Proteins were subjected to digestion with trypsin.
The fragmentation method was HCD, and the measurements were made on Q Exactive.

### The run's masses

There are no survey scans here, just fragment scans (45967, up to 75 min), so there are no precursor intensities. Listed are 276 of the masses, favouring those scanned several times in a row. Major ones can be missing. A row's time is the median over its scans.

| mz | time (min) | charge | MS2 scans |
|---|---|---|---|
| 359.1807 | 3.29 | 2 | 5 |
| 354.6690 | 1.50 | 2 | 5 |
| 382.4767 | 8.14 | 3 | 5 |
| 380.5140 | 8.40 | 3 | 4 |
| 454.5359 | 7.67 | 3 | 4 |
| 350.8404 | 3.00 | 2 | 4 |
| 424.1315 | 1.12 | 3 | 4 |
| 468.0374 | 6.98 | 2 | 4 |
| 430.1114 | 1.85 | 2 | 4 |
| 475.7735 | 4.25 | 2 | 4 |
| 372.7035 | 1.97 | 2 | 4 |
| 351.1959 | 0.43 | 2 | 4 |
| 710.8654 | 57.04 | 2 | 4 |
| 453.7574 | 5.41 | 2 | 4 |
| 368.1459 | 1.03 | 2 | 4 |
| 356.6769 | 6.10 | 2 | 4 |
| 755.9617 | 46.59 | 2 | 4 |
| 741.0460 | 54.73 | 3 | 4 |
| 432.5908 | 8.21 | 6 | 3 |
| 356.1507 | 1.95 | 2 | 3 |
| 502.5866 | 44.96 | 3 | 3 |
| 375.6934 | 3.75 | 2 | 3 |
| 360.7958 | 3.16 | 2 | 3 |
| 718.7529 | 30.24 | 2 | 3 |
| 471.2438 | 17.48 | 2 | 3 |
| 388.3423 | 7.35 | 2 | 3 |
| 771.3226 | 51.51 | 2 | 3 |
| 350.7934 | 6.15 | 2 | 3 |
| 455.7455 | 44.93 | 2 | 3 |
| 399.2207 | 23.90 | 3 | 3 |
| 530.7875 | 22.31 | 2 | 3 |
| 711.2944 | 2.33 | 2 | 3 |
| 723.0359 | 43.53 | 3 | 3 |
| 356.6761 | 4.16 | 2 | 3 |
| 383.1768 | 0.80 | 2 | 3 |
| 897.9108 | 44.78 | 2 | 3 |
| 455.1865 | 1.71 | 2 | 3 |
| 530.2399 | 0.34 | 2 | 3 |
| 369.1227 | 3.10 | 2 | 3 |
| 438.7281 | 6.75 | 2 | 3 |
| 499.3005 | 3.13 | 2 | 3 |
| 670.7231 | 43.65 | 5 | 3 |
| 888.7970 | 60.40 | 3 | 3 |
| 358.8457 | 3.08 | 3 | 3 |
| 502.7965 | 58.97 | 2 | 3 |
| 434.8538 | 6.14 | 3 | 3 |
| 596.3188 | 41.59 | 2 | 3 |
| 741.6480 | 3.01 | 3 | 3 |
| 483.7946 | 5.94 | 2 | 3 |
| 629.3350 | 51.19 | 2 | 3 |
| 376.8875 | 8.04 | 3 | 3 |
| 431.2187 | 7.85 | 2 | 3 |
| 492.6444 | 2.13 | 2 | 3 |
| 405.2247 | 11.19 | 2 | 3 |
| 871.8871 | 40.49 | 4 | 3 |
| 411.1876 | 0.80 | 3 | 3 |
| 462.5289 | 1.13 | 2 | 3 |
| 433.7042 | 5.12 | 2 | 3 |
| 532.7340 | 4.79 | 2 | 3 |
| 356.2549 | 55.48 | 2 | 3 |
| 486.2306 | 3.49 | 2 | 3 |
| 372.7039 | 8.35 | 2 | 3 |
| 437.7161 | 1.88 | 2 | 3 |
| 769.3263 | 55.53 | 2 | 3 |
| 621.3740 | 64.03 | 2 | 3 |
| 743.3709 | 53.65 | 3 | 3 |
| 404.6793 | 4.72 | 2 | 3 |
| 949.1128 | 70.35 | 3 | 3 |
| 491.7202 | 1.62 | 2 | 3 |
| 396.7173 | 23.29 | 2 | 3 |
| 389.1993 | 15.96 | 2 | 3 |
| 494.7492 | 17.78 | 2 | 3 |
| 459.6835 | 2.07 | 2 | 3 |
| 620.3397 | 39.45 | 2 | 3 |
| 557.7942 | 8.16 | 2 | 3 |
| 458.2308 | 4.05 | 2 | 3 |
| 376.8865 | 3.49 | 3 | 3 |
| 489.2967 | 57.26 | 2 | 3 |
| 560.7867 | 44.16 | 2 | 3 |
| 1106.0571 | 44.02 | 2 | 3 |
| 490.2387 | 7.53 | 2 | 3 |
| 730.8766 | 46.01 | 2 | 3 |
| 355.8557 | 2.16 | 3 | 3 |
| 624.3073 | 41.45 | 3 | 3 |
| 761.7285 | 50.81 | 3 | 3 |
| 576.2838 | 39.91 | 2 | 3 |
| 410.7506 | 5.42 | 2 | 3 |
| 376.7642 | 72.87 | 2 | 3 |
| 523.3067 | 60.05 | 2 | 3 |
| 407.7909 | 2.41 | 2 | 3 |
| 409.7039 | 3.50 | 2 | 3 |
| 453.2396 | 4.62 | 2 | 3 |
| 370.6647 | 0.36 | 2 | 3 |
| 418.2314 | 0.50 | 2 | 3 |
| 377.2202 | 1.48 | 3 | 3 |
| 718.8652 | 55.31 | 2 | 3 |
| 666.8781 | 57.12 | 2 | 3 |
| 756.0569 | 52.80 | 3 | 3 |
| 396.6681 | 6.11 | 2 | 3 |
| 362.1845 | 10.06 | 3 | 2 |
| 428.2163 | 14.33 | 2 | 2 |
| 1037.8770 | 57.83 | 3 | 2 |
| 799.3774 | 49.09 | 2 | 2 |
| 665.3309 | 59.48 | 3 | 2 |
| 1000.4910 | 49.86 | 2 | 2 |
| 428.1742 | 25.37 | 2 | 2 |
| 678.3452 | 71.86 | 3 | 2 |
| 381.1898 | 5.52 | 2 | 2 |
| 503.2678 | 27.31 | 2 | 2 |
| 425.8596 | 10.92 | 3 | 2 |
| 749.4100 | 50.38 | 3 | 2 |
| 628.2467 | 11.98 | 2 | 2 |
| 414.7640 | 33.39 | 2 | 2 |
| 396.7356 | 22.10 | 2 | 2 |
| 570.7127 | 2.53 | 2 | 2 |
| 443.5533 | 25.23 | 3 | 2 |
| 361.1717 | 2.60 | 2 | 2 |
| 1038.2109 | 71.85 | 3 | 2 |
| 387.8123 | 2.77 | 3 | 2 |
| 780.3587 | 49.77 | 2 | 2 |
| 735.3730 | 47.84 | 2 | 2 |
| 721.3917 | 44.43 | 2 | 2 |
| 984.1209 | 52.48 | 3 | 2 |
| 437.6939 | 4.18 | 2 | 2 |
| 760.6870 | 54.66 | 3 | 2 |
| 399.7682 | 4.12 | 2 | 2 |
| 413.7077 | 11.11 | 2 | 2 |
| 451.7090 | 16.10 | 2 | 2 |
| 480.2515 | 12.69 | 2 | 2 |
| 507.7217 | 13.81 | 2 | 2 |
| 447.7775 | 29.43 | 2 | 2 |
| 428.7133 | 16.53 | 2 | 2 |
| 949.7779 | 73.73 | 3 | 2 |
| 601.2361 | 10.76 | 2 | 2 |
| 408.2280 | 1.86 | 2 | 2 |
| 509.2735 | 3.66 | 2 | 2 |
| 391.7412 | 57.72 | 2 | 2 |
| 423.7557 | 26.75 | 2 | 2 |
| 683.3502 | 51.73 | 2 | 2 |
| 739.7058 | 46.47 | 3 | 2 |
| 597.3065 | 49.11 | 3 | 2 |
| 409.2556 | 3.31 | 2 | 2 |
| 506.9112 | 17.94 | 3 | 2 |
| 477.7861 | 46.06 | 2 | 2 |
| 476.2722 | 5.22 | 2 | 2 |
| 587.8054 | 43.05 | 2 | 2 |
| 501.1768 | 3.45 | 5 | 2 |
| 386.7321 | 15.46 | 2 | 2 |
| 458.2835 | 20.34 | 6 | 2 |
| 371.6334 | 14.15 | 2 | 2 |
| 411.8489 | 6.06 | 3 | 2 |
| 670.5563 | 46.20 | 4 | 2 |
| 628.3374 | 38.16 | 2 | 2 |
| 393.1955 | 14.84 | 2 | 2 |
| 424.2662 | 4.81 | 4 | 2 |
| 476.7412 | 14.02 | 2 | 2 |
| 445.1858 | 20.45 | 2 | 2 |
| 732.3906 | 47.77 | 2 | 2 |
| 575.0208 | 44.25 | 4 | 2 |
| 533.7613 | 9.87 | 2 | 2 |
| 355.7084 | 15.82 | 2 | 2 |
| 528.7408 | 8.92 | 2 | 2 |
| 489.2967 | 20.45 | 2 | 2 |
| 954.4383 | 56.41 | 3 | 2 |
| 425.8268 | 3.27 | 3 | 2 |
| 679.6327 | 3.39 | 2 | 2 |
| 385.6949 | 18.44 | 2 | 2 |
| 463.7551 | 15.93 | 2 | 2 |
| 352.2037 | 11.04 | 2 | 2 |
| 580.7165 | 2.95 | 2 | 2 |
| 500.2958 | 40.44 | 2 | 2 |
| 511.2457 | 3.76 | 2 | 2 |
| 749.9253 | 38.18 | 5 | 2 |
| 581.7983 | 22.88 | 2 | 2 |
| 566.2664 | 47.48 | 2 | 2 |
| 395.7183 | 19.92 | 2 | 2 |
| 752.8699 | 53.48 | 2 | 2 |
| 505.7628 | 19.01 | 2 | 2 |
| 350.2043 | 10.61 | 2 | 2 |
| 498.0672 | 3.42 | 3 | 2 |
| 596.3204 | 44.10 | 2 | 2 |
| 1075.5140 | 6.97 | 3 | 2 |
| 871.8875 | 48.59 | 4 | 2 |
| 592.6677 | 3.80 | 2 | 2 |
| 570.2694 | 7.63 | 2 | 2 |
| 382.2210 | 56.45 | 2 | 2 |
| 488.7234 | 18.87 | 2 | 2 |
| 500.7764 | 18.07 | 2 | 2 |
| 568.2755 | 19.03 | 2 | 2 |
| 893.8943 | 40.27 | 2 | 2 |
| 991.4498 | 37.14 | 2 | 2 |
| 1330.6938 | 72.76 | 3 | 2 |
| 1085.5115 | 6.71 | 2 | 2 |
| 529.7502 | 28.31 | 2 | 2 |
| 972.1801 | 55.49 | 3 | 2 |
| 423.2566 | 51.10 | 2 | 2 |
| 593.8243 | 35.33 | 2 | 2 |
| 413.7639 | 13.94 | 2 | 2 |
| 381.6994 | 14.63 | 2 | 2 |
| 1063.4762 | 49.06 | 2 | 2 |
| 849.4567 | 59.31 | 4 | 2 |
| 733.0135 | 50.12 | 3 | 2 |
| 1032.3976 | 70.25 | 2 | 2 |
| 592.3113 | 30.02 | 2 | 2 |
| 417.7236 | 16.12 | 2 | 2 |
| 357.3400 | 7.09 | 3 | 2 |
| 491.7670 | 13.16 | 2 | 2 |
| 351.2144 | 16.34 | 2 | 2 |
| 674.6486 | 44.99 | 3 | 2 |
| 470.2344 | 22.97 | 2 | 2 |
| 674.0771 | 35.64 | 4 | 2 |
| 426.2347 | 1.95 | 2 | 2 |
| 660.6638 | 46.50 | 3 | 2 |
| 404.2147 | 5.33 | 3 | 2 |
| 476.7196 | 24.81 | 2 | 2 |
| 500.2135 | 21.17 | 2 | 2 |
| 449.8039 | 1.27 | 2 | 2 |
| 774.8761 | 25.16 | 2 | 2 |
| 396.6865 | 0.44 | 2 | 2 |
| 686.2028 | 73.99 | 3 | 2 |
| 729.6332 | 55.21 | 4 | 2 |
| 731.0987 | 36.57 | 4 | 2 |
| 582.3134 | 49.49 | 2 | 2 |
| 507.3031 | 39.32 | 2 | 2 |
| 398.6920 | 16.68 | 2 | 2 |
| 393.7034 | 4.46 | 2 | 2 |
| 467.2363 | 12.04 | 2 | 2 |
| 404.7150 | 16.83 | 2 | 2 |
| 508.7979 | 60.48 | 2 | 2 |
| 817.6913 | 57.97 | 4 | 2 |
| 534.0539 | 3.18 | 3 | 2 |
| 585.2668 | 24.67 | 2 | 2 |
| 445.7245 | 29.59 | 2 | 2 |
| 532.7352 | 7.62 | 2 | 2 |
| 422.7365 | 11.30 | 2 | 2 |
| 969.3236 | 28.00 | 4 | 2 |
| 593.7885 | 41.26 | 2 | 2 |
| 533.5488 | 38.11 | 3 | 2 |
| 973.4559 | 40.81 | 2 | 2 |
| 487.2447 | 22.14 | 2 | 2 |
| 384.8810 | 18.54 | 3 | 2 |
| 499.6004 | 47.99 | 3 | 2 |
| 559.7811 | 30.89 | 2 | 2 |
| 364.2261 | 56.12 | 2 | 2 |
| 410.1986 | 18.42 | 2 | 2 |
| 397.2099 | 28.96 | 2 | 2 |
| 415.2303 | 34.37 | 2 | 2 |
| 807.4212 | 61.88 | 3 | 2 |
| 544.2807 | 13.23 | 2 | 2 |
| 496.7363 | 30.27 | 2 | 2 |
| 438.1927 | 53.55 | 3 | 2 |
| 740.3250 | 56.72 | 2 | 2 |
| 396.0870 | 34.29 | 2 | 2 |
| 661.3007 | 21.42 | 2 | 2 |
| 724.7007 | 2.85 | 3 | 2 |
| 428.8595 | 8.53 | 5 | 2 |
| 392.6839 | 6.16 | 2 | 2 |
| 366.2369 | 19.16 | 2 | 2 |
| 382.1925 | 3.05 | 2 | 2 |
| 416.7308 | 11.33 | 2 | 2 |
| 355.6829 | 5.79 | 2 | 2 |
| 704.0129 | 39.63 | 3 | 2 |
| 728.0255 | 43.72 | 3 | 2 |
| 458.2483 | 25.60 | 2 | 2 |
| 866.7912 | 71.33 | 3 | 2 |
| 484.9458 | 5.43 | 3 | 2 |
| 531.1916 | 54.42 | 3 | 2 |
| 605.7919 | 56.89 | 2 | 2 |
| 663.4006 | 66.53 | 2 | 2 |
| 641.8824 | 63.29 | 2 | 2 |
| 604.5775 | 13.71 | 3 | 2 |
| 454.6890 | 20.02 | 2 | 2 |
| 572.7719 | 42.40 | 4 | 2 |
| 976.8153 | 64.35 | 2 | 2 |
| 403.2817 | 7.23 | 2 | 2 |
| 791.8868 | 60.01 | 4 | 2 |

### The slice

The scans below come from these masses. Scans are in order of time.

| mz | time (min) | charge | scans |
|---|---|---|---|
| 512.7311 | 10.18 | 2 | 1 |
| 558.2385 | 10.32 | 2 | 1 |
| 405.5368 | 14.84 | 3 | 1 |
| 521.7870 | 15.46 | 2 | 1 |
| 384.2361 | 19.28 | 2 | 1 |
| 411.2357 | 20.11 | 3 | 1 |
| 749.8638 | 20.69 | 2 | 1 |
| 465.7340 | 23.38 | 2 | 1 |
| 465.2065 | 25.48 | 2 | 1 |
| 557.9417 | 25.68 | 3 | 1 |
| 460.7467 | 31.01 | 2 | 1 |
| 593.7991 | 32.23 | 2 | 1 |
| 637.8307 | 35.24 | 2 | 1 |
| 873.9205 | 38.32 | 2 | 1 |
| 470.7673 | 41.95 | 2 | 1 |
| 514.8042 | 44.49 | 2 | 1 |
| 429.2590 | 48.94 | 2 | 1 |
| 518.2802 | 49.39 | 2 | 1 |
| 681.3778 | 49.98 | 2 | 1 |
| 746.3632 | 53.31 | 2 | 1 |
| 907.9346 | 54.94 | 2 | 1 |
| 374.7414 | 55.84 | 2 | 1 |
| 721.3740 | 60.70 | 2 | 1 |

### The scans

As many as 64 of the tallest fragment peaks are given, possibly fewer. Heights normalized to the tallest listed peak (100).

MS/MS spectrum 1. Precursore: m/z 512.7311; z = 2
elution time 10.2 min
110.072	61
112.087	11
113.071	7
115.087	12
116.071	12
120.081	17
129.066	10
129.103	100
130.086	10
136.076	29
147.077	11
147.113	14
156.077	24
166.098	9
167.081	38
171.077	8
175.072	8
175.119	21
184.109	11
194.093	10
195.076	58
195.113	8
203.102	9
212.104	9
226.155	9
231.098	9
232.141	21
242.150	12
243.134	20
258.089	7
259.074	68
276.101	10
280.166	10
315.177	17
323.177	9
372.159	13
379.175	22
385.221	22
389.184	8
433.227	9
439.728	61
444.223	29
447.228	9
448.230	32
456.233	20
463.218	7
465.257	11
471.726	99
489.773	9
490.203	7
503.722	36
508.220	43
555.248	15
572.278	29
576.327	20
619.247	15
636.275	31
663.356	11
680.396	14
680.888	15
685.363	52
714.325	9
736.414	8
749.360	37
Match: QM(+15.99)LQEM(+15.99)GR, confident, 99%
Assignments:
112.087,imm(R-NH3)
175.119,y1
212.104,b2-CH4SO
232.141,y2
258.089,b2-H2O
259.074,b2-NH3
276.101,b2
315.177,y3-CH4SO
372.159,b3-NH3
379.175,y3
389.184,b3
444.223,y4-CH4SO
490.203,y4-H2O
503.722,precursor-H2O++
508.220,y4
572.278,y5-CH4SO
619.247,y5-NH3
636.275,y5
685.363,y6-CH4SO
749.360,y6

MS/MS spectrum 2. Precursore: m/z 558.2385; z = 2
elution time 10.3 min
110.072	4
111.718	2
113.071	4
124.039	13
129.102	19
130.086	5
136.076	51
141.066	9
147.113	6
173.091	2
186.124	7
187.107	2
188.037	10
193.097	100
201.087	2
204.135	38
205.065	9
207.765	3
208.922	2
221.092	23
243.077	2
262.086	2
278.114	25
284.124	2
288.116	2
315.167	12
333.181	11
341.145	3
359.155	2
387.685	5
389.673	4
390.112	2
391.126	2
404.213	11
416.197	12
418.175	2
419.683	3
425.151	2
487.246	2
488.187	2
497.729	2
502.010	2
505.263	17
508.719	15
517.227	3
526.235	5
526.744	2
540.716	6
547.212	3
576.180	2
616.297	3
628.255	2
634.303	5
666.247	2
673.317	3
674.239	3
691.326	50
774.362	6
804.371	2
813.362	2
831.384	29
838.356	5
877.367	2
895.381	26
Match: GYGM(+15.99)GETAEGK, confident, 99%
Assignments:
129.102,y1-H2O
130.086,y1-NH3
136.076,imm(Y)
147.113,y1
173.091,internal TA
186.124,y2-H2O
187.107,y2-NH3
193.097,a2
201.087,internal AE
204.135,y2
205.065,internal GM(+15.99)
221.092,b2
262.086,internal GM(+15.99)G
278.114,b3
315.167,y3-H2O
333.181,y3
359.155,internal GETA
387.685,y8-CH4SO++
391.126,internal GM(+15.99)GE
404.213,y4
418.175,b5-CH4SO
419.683,y8++
425.151,b4
487.246,y5-H2O
505.263,y5
526.235,precursor-CH4SO++
547.212,b6-CH4SO
616.297,y6-H2O
634.303,y6
673.317,y7-H2O
691.326,y7
774.362,y8-CH4SO
831.384,y9-CH4SO
838.356,y8
877.367,y9-H2O
895.381,y9

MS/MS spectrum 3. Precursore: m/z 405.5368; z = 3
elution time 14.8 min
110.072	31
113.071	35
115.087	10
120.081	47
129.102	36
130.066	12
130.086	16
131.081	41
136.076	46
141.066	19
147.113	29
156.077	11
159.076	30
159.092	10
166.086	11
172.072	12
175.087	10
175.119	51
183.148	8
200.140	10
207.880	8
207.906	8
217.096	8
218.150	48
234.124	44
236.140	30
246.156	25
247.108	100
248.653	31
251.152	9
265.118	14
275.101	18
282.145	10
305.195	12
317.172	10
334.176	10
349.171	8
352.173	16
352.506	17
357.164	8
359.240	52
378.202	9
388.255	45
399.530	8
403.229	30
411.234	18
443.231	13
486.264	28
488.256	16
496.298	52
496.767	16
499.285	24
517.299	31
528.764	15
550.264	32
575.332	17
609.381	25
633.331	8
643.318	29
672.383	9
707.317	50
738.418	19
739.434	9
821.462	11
Match: GTGNM(+15.99)ELHLAR, confident, 99%
Assignments:
110.072,imm(H)
131.081,a2
141.066,b2-H2O
159.076,b2
175.119,y1
246.156,y2
248.653,y4++
305.195,y5++
359.240,y3
399.530,precursor-H2O+++
411.234,y7-CH4SO++
443.231,y7++
496.298,y4
496.767,y9-CH4SO++
528.764,y9++
609.381,y5
738.418,y6
821.462,y7-CH4SO

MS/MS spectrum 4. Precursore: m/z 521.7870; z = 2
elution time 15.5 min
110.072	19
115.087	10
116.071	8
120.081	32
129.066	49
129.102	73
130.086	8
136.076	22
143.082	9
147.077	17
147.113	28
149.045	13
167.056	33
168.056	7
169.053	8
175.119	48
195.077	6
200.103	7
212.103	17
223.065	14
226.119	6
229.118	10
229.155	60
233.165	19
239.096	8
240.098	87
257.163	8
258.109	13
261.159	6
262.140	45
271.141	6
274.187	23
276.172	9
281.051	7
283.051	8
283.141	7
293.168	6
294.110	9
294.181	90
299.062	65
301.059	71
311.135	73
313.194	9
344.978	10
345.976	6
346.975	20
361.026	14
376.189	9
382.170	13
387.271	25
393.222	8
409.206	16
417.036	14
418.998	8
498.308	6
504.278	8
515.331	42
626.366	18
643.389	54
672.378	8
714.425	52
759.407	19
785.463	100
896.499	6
Match: EQAAQQLVR, confident, 99%
Assignments:
175.119,y1
240.098,b2-H2O
257.163,y2-NH3
258.109,b2
271.141,internal QAA
274.187,y2
311.135,b3-H2O
382.170,b4-H2O
387.271,y3
498.308,y4-NH3
515.331,y4
626.366,y5-NH3
643.389,y5
714.425,y6
785.463,y7
896.499,y8-NH3

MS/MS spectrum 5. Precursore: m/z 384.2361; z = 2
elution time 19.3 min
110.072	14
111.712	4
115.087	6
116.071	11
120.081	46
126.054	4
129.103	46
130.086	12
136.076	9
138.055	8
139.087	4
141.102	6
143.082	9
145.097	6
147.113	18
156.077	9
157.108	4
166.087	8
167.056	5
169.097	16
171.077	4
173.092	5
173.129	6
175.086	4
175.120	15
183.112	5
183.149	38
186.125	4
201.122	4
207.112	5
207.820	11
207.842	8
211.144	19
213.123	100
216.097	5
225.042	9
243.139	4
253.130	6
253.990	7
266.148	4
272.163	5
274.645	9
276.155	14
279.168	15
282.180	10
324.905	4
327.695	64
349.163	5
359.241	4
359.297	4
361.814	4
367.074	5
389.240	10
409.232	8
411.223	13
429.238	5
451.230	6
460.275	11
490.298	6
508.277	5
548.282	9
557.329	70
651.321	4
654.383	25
Match: LPPALEK, confident, 99%
Assignments:
129.103,y1-H2O
130.086,y1-NH3
147.113,y1
183.149,a2
211.144,b2
266.148,internal PPA
276.155,y2
279.168,y5++
282.180,internal PAL
327.695,y6++
389.240,y3
411.223,internal PALE
460.275,y4
508.277,internal PPALE
557.329,y5
654.383,y6

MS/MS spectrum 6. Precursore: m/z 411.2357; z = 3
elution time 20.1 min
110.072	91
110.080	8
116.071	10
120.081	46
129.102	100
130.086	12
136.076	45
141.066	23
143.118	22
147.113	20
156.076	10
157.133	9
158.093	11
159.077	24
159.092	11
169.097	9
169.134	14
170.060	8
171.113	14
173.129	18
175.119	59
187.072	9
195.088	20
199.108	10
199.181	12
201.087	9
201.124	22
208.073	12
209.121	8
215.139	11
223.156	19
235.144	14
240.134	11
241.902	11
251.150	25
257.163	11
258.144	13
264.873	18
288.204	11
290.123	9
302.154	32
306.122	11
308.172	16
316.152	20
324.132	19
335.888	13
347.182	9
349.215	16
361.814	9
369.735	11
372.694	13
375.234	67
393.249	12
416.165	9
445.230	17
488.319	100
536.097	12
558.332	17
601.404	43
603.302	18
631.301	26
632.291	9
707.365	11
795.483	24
Match: GEHLGHLITVR, confident, 99%
Assignments:
110.072,imm(H)
158.093,y1-NH3
159.077,a2
175.119,y1
187.072,b2
257.163,y2-NH3
306.122,b3-H2O
308.172,internal HLG
316.152,b6++
324.132,b3
349.215,y9+++
369.735,y6++
372.694,b7++
375.234,y3
445.230,internal HLGH
488.319,y4
601.404,y5
603.302,a6
631.301,b6
795.483,y7

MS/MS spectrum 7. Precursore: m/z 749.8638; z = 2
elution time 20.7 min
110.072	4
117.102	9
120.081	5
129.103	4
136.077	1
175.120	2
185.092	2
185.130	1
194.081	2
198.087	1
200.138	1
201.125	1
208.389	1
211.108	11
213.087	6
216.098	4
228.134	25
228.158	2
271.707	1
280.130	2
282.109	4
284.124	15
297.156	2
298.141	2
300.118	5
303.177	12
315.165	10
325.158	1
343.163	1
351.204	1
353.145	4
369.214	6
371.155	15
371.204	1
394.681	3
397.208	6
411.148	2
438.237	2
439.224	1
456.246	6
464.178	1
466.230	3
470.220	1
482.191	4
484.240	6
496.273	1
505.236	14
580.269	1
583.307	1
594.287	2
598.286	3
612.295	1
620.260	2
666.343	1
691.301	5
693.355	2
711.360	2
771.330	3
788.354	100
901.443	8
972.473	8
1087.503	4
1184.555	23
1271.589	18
Match: VQSPDAIPADSDAGR, confident, 99%
Assignments:
175.120,y1
185.092,internal SP
185.130,internal AI
198.087,internal QS-H2O
200.138,a2
211.108,b2-NH3
213.087,internal PD
216.098,internal QS
228.134,b2
282.109,internal SPD-H2O
284.124,internal PDA
297.156,b3-H2O
298.141,b3-NH3
300.118,internal SPD
303.177,y3
315.165,b3
371.155,internal SPDA
394.681,y8++
397.208,internal PDAI
505.236,y5
580.269,b6-H2O
598.286,b6
620.260,y6
691.301,y7
693.355,b7-H2O
711.360,b7
771.330,y8-NH3
788.354,y8
901.443,y9
972.473,y10
1087.503,y11
1184.555,y12
1271.589,y13

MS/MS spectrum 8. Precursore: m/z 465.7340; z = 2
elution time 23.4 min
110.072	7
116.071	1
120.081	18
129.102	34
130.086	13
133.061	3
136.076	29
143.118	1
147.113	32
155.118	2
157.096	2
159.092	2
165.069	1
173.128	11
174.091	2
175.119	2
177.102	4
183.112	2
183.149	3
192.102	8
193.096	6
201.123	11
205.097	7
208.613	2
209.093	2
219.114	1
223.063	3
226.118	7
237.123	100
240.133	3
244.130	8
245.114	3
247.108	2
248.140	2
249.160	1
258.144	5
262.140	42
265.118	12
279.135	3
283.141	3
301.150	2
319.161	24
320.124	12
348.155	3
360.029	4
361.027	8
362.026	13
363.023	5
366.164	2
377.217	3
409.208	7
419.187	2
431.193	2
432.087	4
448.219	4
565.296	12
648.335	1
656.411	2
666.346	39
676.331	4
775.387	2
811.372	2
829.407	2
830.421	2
Match: TYTVGFDK, confident, 99%
Assignments:
120.081,imm(F)
129.102,y1-H2O
130.086,y1-NH3
136.076,imm(Y)
147.113,y1
157.096,internal VG
173.128,internal TV-CO
177.102,internal GF-CO
183.112,internal TV-H2O
201.123,internal TV
205.097,internal GF
237.123,a2
240.133,internal TVG-H2O
244.130,y2-H2O
245.114,y2-NH3
247.108,b2-H2O
258.144,internal TVG
262.140,y2
265.118,b2
320.124,internal GFD
348.155,b3-H2O
366.164,b3
409.208,y3
448.219,y4-H2O
565.296,y5
648.335,y6-H2O
666.346,y6
829.407,y7

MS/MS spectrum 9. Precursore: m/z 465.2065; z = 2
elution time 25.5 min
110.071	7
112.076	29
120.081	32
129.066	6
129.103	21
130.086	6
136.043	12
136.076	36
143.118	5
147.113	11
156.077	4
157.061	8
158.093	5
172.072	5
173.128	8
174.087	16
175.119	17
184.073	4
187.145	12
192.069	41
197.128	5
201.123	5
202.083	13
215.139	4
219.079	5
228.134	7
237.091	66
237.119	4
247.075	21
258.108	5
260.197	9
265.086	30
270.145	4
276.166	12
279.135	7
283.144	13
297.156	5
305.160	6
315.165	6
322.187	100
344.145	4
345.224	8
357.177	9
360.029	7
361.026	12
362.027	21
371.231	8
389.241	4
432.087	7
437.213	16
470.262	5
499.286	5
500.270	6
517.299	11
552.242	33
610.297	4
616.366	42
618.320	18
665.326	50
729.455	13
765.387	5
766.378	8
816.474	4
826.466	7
Match: none found

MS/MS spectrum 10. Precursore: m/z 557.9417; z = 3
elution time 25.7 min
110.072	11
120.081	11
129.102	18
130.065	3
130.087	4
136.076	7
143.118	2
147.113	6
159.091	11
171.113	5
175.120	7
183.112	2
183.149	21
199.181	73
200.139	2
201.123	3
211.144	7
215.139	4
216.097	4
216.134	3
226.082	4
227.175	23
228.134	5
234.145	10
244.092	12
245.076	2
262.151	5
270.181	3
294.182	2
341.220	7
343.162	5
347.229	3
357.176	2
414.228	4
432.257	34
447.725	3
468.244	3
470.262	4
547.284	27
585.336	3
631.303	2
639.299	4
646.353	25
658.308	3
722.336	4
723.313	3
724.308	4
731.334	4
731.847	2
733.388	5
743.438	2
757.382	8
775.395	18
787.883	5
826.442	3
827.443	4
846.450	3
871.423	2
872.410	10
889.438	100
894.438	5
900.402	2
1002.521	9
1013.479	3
Match: PLEQYFHGDHTLSK, confident, 99%
Assignments:
110.072,imm(H)
120.081,imm(F)
129.102,y1-H2O
130.087,y1-NH3
136.076,imm(Y)
147.113,y1
183.149,a2
211.144,b2
216.134,y2-H2O
234.145,y2
347.229,y3
447.725,y8++
468.244,b4
585.336,y5
631.303,b5
658.308,y11-NH3++
722.336,y12-H2O++
731.334,y12++
757.382,y7
787.883,y13++
894.438,y8

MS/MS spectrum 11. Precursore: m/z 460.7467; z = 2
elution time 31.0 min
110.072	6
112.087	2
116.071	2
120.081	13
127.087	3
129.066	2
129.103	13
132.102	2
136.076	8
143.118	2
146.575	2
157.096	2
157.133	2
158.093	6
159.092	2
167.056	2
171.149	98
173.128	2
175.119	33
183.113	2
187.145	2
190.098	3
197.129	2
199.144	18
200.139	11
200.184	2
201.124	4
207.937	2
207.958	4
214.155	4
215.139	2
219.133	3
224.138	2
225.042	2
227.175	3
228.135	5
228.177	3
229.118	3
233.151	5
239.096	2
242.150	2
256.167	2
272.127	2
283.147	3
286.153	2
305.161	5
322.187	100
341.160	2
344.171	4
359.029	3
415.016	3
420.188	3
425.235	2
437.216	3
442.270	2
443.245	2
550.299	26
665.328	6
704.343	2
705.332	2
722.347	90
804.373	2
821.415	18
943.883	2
Match: VVGDIDFR, confident, 99%
Assignments:
112.087,imm(R-NH3)
120.081,imm(F)
129.103,internal VG-CO
157.096,internal VG
158.093,y1-NH3
171.149,a2
175.119,y1
199.144,b2
201.124,internal DI-CO
229.118,internal DI
256.167,b3
272.127,internal VGD
305.161,y2-NH3
322.187,y2
420.188,y3-NH3
437.216,y3
550.299,y4
665.328,y5
704.343,y6-H2O
722.347,y6
821.415,y7

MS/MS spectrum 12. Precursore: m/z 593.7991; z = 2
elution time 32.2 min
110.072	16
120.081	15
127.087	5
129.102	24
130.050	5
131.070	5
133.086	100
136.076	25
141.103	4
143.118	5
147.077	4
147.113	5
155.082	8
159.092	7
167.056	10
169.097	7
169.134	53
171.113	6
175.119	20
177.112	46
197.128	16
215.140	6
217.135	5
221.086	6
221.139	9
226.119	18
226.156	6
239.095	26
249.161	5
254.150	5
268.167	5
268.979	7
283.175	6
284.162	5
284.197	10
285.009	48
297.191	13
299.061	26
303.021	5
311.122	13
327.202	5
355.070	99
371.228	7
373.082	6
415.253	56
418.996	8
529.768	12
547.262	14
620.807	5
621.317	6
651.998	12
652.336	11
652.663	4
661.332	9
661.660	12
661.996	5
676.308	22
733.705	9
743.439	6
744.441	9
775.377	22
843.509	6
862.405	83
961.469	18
Match: AGPVSVEAWDR, confident, 99%
Assignments:
159.092,imm(W)
175.119,y1
226.119,b3
254.150,internal GPV
284.162,internal PVS
529.768,y9++
547.262,y4
676.308,y5
775.377,y6
862.405,y7
961.469,y8

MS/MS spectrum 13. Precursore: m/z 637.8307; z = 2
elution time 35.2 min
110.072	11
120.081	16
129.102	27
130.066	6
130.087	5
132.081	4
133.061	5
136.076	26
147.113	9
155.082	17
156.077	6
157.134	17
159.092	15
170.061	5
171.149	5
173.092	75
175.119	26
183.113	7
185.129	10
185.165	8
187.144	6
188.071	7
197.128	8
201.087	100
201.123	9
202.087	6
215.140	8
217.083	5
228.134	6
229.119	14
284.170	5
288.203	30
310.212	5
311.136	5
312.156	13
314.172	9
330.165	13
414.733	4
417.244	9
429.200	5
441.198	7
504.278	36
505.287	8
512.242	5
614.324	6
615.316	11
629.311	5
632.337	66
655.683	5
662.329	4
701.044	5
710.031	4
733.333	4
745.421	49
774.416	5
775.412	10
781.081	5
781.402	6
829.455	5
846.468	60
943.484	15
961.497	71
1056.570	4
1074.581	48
Match: AELDTLQSEIR, confident, 99%
Assignments:
173.092,a2
175.119,y1
187.144,internal TL-CO
197.128,internal TL-H2O
201.087,b2
201.123,internal LD-CO
215.140,internal TL
217.083,internal DT
229.119,internal LD
288.203,y2
312.156,internal LDT-H2O
314.172,b3
330.165,internal LDT
414.733,y7-H2O++
417.244,y3
429.200,b4
504.278,y4
614.324,y5-H2O
615.316,y5-NH3
632.337,y5
745.421,y6
846.468,y7
943.484,y8-H2O
961.497,y8
1056.570,y9-H2O
1074.581,y9

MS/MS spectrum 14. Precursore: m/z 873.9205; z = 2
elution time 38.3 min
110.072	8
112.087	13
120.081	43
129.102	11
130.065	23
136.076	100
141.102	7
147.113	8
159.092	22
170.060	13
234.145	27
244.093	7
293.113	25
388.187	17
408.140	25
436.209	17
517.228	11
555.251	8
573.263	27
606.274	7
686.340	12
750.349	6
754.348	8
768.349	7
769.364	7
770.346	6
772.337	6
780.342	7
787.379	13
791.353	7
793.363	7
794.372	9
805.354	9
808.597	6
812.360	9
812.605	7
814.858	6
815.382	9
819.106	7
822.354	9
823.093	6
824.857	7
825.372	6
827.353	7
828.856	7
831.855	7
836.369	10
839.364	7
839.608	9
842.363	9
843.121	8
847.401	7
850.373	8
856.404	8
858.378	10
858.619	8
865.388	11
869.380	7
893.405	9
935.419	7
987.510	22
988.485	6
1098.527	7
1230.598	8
Match: (-17.03)-QIYEDQLSTLHSDSK, confident, 99%
Assignments:
110.072,imm(H)
129.102,y1-H2O
136.076,imm(Y)
147.113,y1
234.145,y2
388.187,b3
408.140,internal YED
436.209,y4
517.228,b4
555.251,y5-H2O
573.263,y5
686.340,y6
856.404,y8-H2O
865.388,precursor-NH3++
987.510,y9
1098.527,y10-NH3
1230.598,y11

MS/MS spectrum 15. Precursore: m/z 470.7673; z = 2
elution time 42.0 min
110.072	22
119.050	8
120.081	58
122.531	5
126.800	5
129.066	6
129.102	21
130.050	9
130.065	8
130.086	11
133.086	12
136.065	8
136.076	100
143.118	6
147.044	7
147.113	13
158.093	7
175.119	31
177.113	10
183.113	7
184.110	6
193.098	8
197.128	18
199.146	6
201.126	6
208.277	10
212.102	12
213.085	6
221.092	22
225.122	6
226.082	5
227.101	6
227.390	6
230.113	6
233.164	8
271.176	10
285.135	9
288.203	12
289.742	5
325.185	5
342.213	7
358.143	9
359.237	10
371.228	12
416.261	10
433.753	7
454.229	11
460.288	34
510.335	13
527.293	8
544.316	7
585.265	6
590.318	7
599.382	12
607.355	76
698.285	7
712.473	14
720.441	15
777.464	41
Match: YGIFTAIR, confident, 99%
Assignments:
120.081,imm(F)
136.076,imm(Y)
158.093,y1-NH3
175.119,y1
193.098,a2
221.092,b2
271.176,y2-NH3
288.203,y2
342.213,y3-NH3
359.237,y3
460.288,y4
607.355,y5
720.441,y6
777.464,y7

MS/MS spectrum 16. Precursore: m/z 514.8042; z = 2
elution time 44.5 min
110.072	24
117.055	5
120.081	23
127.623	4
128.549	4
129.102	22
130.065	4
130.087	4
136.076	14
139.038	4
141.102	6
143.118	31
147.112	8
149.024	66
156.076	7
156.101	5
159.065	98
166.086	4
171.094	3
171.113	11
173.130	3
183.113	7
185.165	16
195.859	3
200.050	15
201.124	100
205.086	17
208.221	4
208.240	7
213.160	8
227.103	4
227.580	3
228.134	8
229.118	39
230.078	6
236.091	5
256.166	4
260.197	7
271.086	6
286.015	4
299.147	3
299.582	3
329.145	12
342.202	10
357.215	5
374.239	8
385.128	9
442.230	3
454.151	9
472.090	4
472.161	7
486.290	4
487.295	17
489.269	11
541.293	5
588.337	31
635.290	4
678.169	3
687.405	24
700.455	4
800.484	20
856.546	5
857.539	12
Match: DILVVDNLK, confident, 99%
Assignments:
129.102,y1-H2O
130.087,y1-NH3
147.112,y1
201.124,a2
229.118,b2
260.197,y2
329.145,internal VDN
342.202,b3
357.215,y3-NH3
374.239,y3
442.230,internal VDNL
489.269,y4
588.337,y5
687.405,y6
800.484,y7

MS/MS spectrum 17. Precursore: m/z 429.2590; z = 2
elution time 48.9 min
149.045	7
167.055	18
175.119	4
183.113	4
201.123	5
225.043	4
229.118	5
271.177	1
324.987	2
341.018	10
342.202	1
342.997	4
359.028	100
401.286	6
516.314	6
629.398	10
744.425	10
Match: LDLDLLR, confident, 98%
Assignments:
175.119,y1
201.123,a2
229.118,b2
271.177,y2-NH3
342.202,b3
401.286,y3
516.314,y4
629.398,y5
744.425,y6

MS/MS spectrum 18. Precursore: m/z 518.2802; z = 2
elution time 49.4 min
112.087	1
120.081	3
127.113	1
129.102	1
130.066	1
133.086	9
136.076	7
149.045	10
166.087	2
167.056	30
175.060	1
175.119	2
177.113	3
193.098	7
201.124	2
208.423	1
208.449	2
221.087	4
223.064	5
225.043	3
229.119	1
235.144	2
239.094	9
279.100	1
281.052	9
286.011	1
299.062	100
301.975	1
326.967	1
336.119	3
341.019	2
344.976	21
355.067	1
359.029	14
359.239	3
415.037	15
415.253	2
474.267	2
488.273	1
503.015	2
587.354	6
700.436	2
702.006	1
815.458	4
Match: GYDILDLAR, fairly confident, 90%
Assignments:
112.087,imm(R-NH3)
136.076,imm(Y)
175.119,y1
193.098,a2
336.119,b3
359.239,y3
474.267,y4
587.354,y5
700.436,y6
815.458,y7

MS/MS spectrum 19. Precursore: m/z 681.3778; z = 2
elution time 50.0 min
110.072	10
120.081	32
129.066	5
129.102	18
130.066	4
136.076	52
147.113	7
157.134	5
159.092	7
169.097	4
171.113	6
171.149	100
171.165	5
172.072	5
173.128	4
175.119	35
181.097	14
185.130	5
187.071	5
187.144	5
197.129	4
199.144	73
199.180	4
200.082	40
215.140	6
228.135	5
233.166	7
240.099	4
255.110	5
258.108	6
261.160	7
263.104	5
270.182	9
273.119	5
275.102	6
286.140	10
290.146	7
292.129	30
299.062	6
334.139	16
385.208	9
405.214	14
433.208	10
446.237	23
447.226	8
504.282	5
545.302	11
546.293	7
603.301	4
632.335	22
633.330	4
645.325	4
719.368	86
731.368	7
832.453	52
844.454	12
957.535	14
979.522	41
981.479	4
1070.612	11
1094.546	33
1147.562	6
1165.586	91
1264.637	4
Match: YQIILQELADR, fairly confident, 95%
Assignments:
136.076,imm(Y)
175.119,y1
273.119,y2-NH3
275.102,b2-NH3
290.146,y2
292.129,b2
405.214,b3
731.368,y6
844.454,y7
957.535,y8
1070.612,y9
Likely also present: VVADFLSSVGVDR, charge 2, m/z 682.37; its peaks: b2 199.144, b3 270.182, b4 385.208, y4 446.237, y5 545.302, y6 632.335, y7 719.368, y8 832.453, y9 979.522, y10 1094.546, y11 1165.586

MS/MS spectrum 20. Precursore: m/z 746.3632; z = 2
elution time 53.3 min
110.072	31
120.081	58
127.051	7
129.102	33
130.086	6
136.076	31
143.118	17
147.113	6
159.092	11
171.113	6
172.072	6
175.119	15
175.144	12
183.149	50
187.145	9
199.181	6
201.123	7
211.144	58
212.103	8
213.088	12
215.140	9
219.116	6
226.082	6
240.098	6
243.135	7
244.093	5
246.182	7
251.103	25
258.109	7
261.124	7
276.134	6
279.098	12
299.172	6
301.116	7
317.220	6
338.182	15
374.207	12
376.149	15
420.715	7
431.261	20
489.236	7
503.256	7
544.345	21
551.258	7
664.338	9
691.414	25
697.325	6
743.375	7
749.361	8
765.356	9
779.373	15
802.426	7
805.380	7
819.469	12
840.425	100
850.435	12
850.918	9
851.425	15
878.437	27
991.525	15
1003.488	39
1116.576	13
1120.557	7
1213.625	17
Match: DYPLYPYLEYR, confident, 99%
Assignments:
136.076,imm(Y)
175.119,y1
251.103,a2
279.098,b2
338.182,y2
374.207,internal YPL
376.149,b3
420.715,y6++
489.236,b4
743.375,y5
749.361,b6
840.425,y6
1003.488,y7
1116.576,y8
1213.625,y9

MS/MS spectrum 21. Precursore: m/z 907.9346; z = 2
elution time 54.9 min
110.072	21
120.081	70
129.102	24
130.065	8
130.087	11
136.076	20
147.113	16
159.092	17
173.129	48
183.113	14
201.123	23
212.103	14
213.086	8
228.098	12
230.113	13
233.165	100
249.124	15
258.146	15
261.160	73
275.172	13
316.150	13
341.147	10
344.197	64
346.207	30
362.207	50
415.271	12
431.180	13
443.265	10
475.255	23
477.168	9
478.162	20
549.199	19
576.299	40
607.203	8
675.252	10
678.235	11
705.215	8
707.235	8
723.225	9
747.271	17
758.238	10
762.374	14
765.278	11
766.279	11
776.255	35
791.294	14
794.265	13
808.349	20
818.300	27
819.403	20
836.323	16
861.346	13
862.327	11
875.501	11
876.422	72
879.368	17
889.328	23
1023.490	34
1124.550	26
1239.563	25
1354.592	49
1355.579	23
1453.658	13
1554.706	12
Match: LFTVDDTFGGWTEAQK, confident, 99%
Assignments:
120.081,imm(F)
129.102,y1-H2O
130.087,y1-NH3
147.113,y1
159.092,imm(W)
173.129,internal TV-CO
183.113,internal TV-H2O
201.123,internal TV
233.165,a2
249.124,internal FT
258.146,y2-NH3
261.160,b2
275.172,y2
316.150,internal TVD
344.197,b3-H2O
346.207,y3
362.207,b3
431.180,internal TVDD
443.265,b4-H2O
475.255,y4
576.299,b5
762.374,y6
819.403,y7
876.422,y8
1023.490,y9
1124.550,y10
1239.563,b11
1354.592,y12
1453.658,y13
1554.706,y14

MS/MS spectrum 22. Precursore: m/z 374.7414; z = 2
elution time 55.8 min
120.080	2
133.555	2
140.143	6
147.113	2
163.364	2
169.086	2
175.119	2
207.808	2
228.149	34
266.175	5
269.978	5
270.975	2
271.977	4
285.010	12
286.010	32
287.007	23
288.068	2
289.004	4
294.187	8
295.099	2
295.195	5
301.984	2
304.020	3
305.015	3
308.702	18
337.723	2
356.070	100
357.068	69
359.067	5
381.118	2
Match: not identified

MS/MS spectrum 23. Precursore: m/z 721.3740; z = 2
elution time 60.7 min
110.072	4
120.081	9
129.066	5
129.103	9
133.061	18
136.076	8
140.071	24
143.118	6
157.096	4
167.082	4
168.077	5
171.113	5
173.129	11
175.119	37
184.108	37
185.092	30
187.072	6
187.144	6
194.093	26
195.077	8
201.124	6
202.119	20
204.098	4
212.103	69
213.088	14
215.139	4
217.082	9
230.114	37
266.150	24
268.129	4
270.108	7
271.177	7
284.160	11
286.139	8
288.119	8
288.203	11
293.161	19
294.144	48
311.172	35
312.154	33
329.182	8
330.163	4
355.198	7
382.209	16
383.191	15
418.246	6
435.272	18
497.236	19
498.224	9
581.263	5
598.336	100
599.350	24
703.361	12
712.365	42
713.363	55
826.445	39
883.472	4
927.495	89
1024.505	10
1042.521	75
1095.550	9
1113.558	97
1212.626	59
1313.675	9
Match: QTVADTLDYFLR, confident, 99%
Assignments:
120.081,imm(F)
136.076,imm(Y)
143.118,internal VA-CO
171.113,internal VA
173.129,internal TV-CO
175.119,y1
187.072,internal AD
187.144,internal TL-CO
201.124,internal TV
202.119,a2
212.103,b2-H2O
213.088,b2-NH3
215.139,internal TL
217.082,internal DT
230.114,b2
270.108,internal ADT-H2O
271.177,y2-NH3
286.139,internal VAD
288.119,internal ADT
288.203,y2
311.172,b3-H2O
312.154,b3-NH3
329.182,b3
330.163,internal DTL
382.209,b4-H2O
383.191,b4-NH3
418.246,y3-NH3
435.272,y3
497.236,b5-H2O
498.224,b5-NH3
598.336,y4
712.365,precursor-H2O++
713.363,y5
826.445,y6
927.495,y7
1024.505,y8-H2O
1042.521,y8
1095.550,y9-H2O
1113.558,y9
1212.626,y10
1313.675,y11

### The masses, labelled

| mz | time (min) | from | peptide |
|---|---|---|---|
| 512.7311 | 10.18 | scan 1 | QM(+15.99)LQEM(+15.99)GR |
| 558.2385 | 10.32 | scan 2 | GYGM(+15.99)GETAEGK |
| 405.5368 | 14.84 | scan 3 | GTGNM(+15.99)ELHLAR |
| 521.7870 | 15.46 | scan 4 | EQAAQQLVR |
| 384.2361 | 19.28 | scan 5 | LPPALEK |
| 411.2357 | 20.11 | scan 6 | GEHLGHLITVR |
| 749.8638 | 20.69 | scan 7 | VQSPDAIPADSDAGR |
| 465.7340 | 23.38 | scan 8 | TYTVGFDK |
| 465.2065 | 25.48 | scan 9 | no label |
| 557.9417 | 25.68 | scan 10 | PLEQYFHGDHTLSK |
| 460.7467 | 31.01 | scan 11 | VVGDIDFR |
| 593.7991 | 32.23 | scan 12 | AGPVSVEAWDR |
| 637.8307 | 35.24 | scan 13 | AELDTLQSEIR |
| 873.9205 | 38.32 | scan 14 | (-17.03)-QIYEDQLSTLHSDSK |
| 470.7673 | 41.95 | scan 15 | YGIFTAIR |
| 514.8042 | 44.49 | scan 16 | DILVVDNLK |
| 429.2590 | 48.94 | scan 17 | LDLDLLR |
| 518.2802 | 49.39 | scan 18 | GYDILDLAR |
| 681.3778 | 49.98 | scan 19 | YQIILQELADR |
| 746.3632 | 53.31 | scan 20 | DYPLYPYLEYR |
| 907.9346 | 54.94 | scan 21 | LFTVDDTFGGWTEAQK |
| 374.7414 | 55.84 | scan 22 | no label |
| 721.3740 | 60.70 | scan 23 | QTVADTLDYFLR |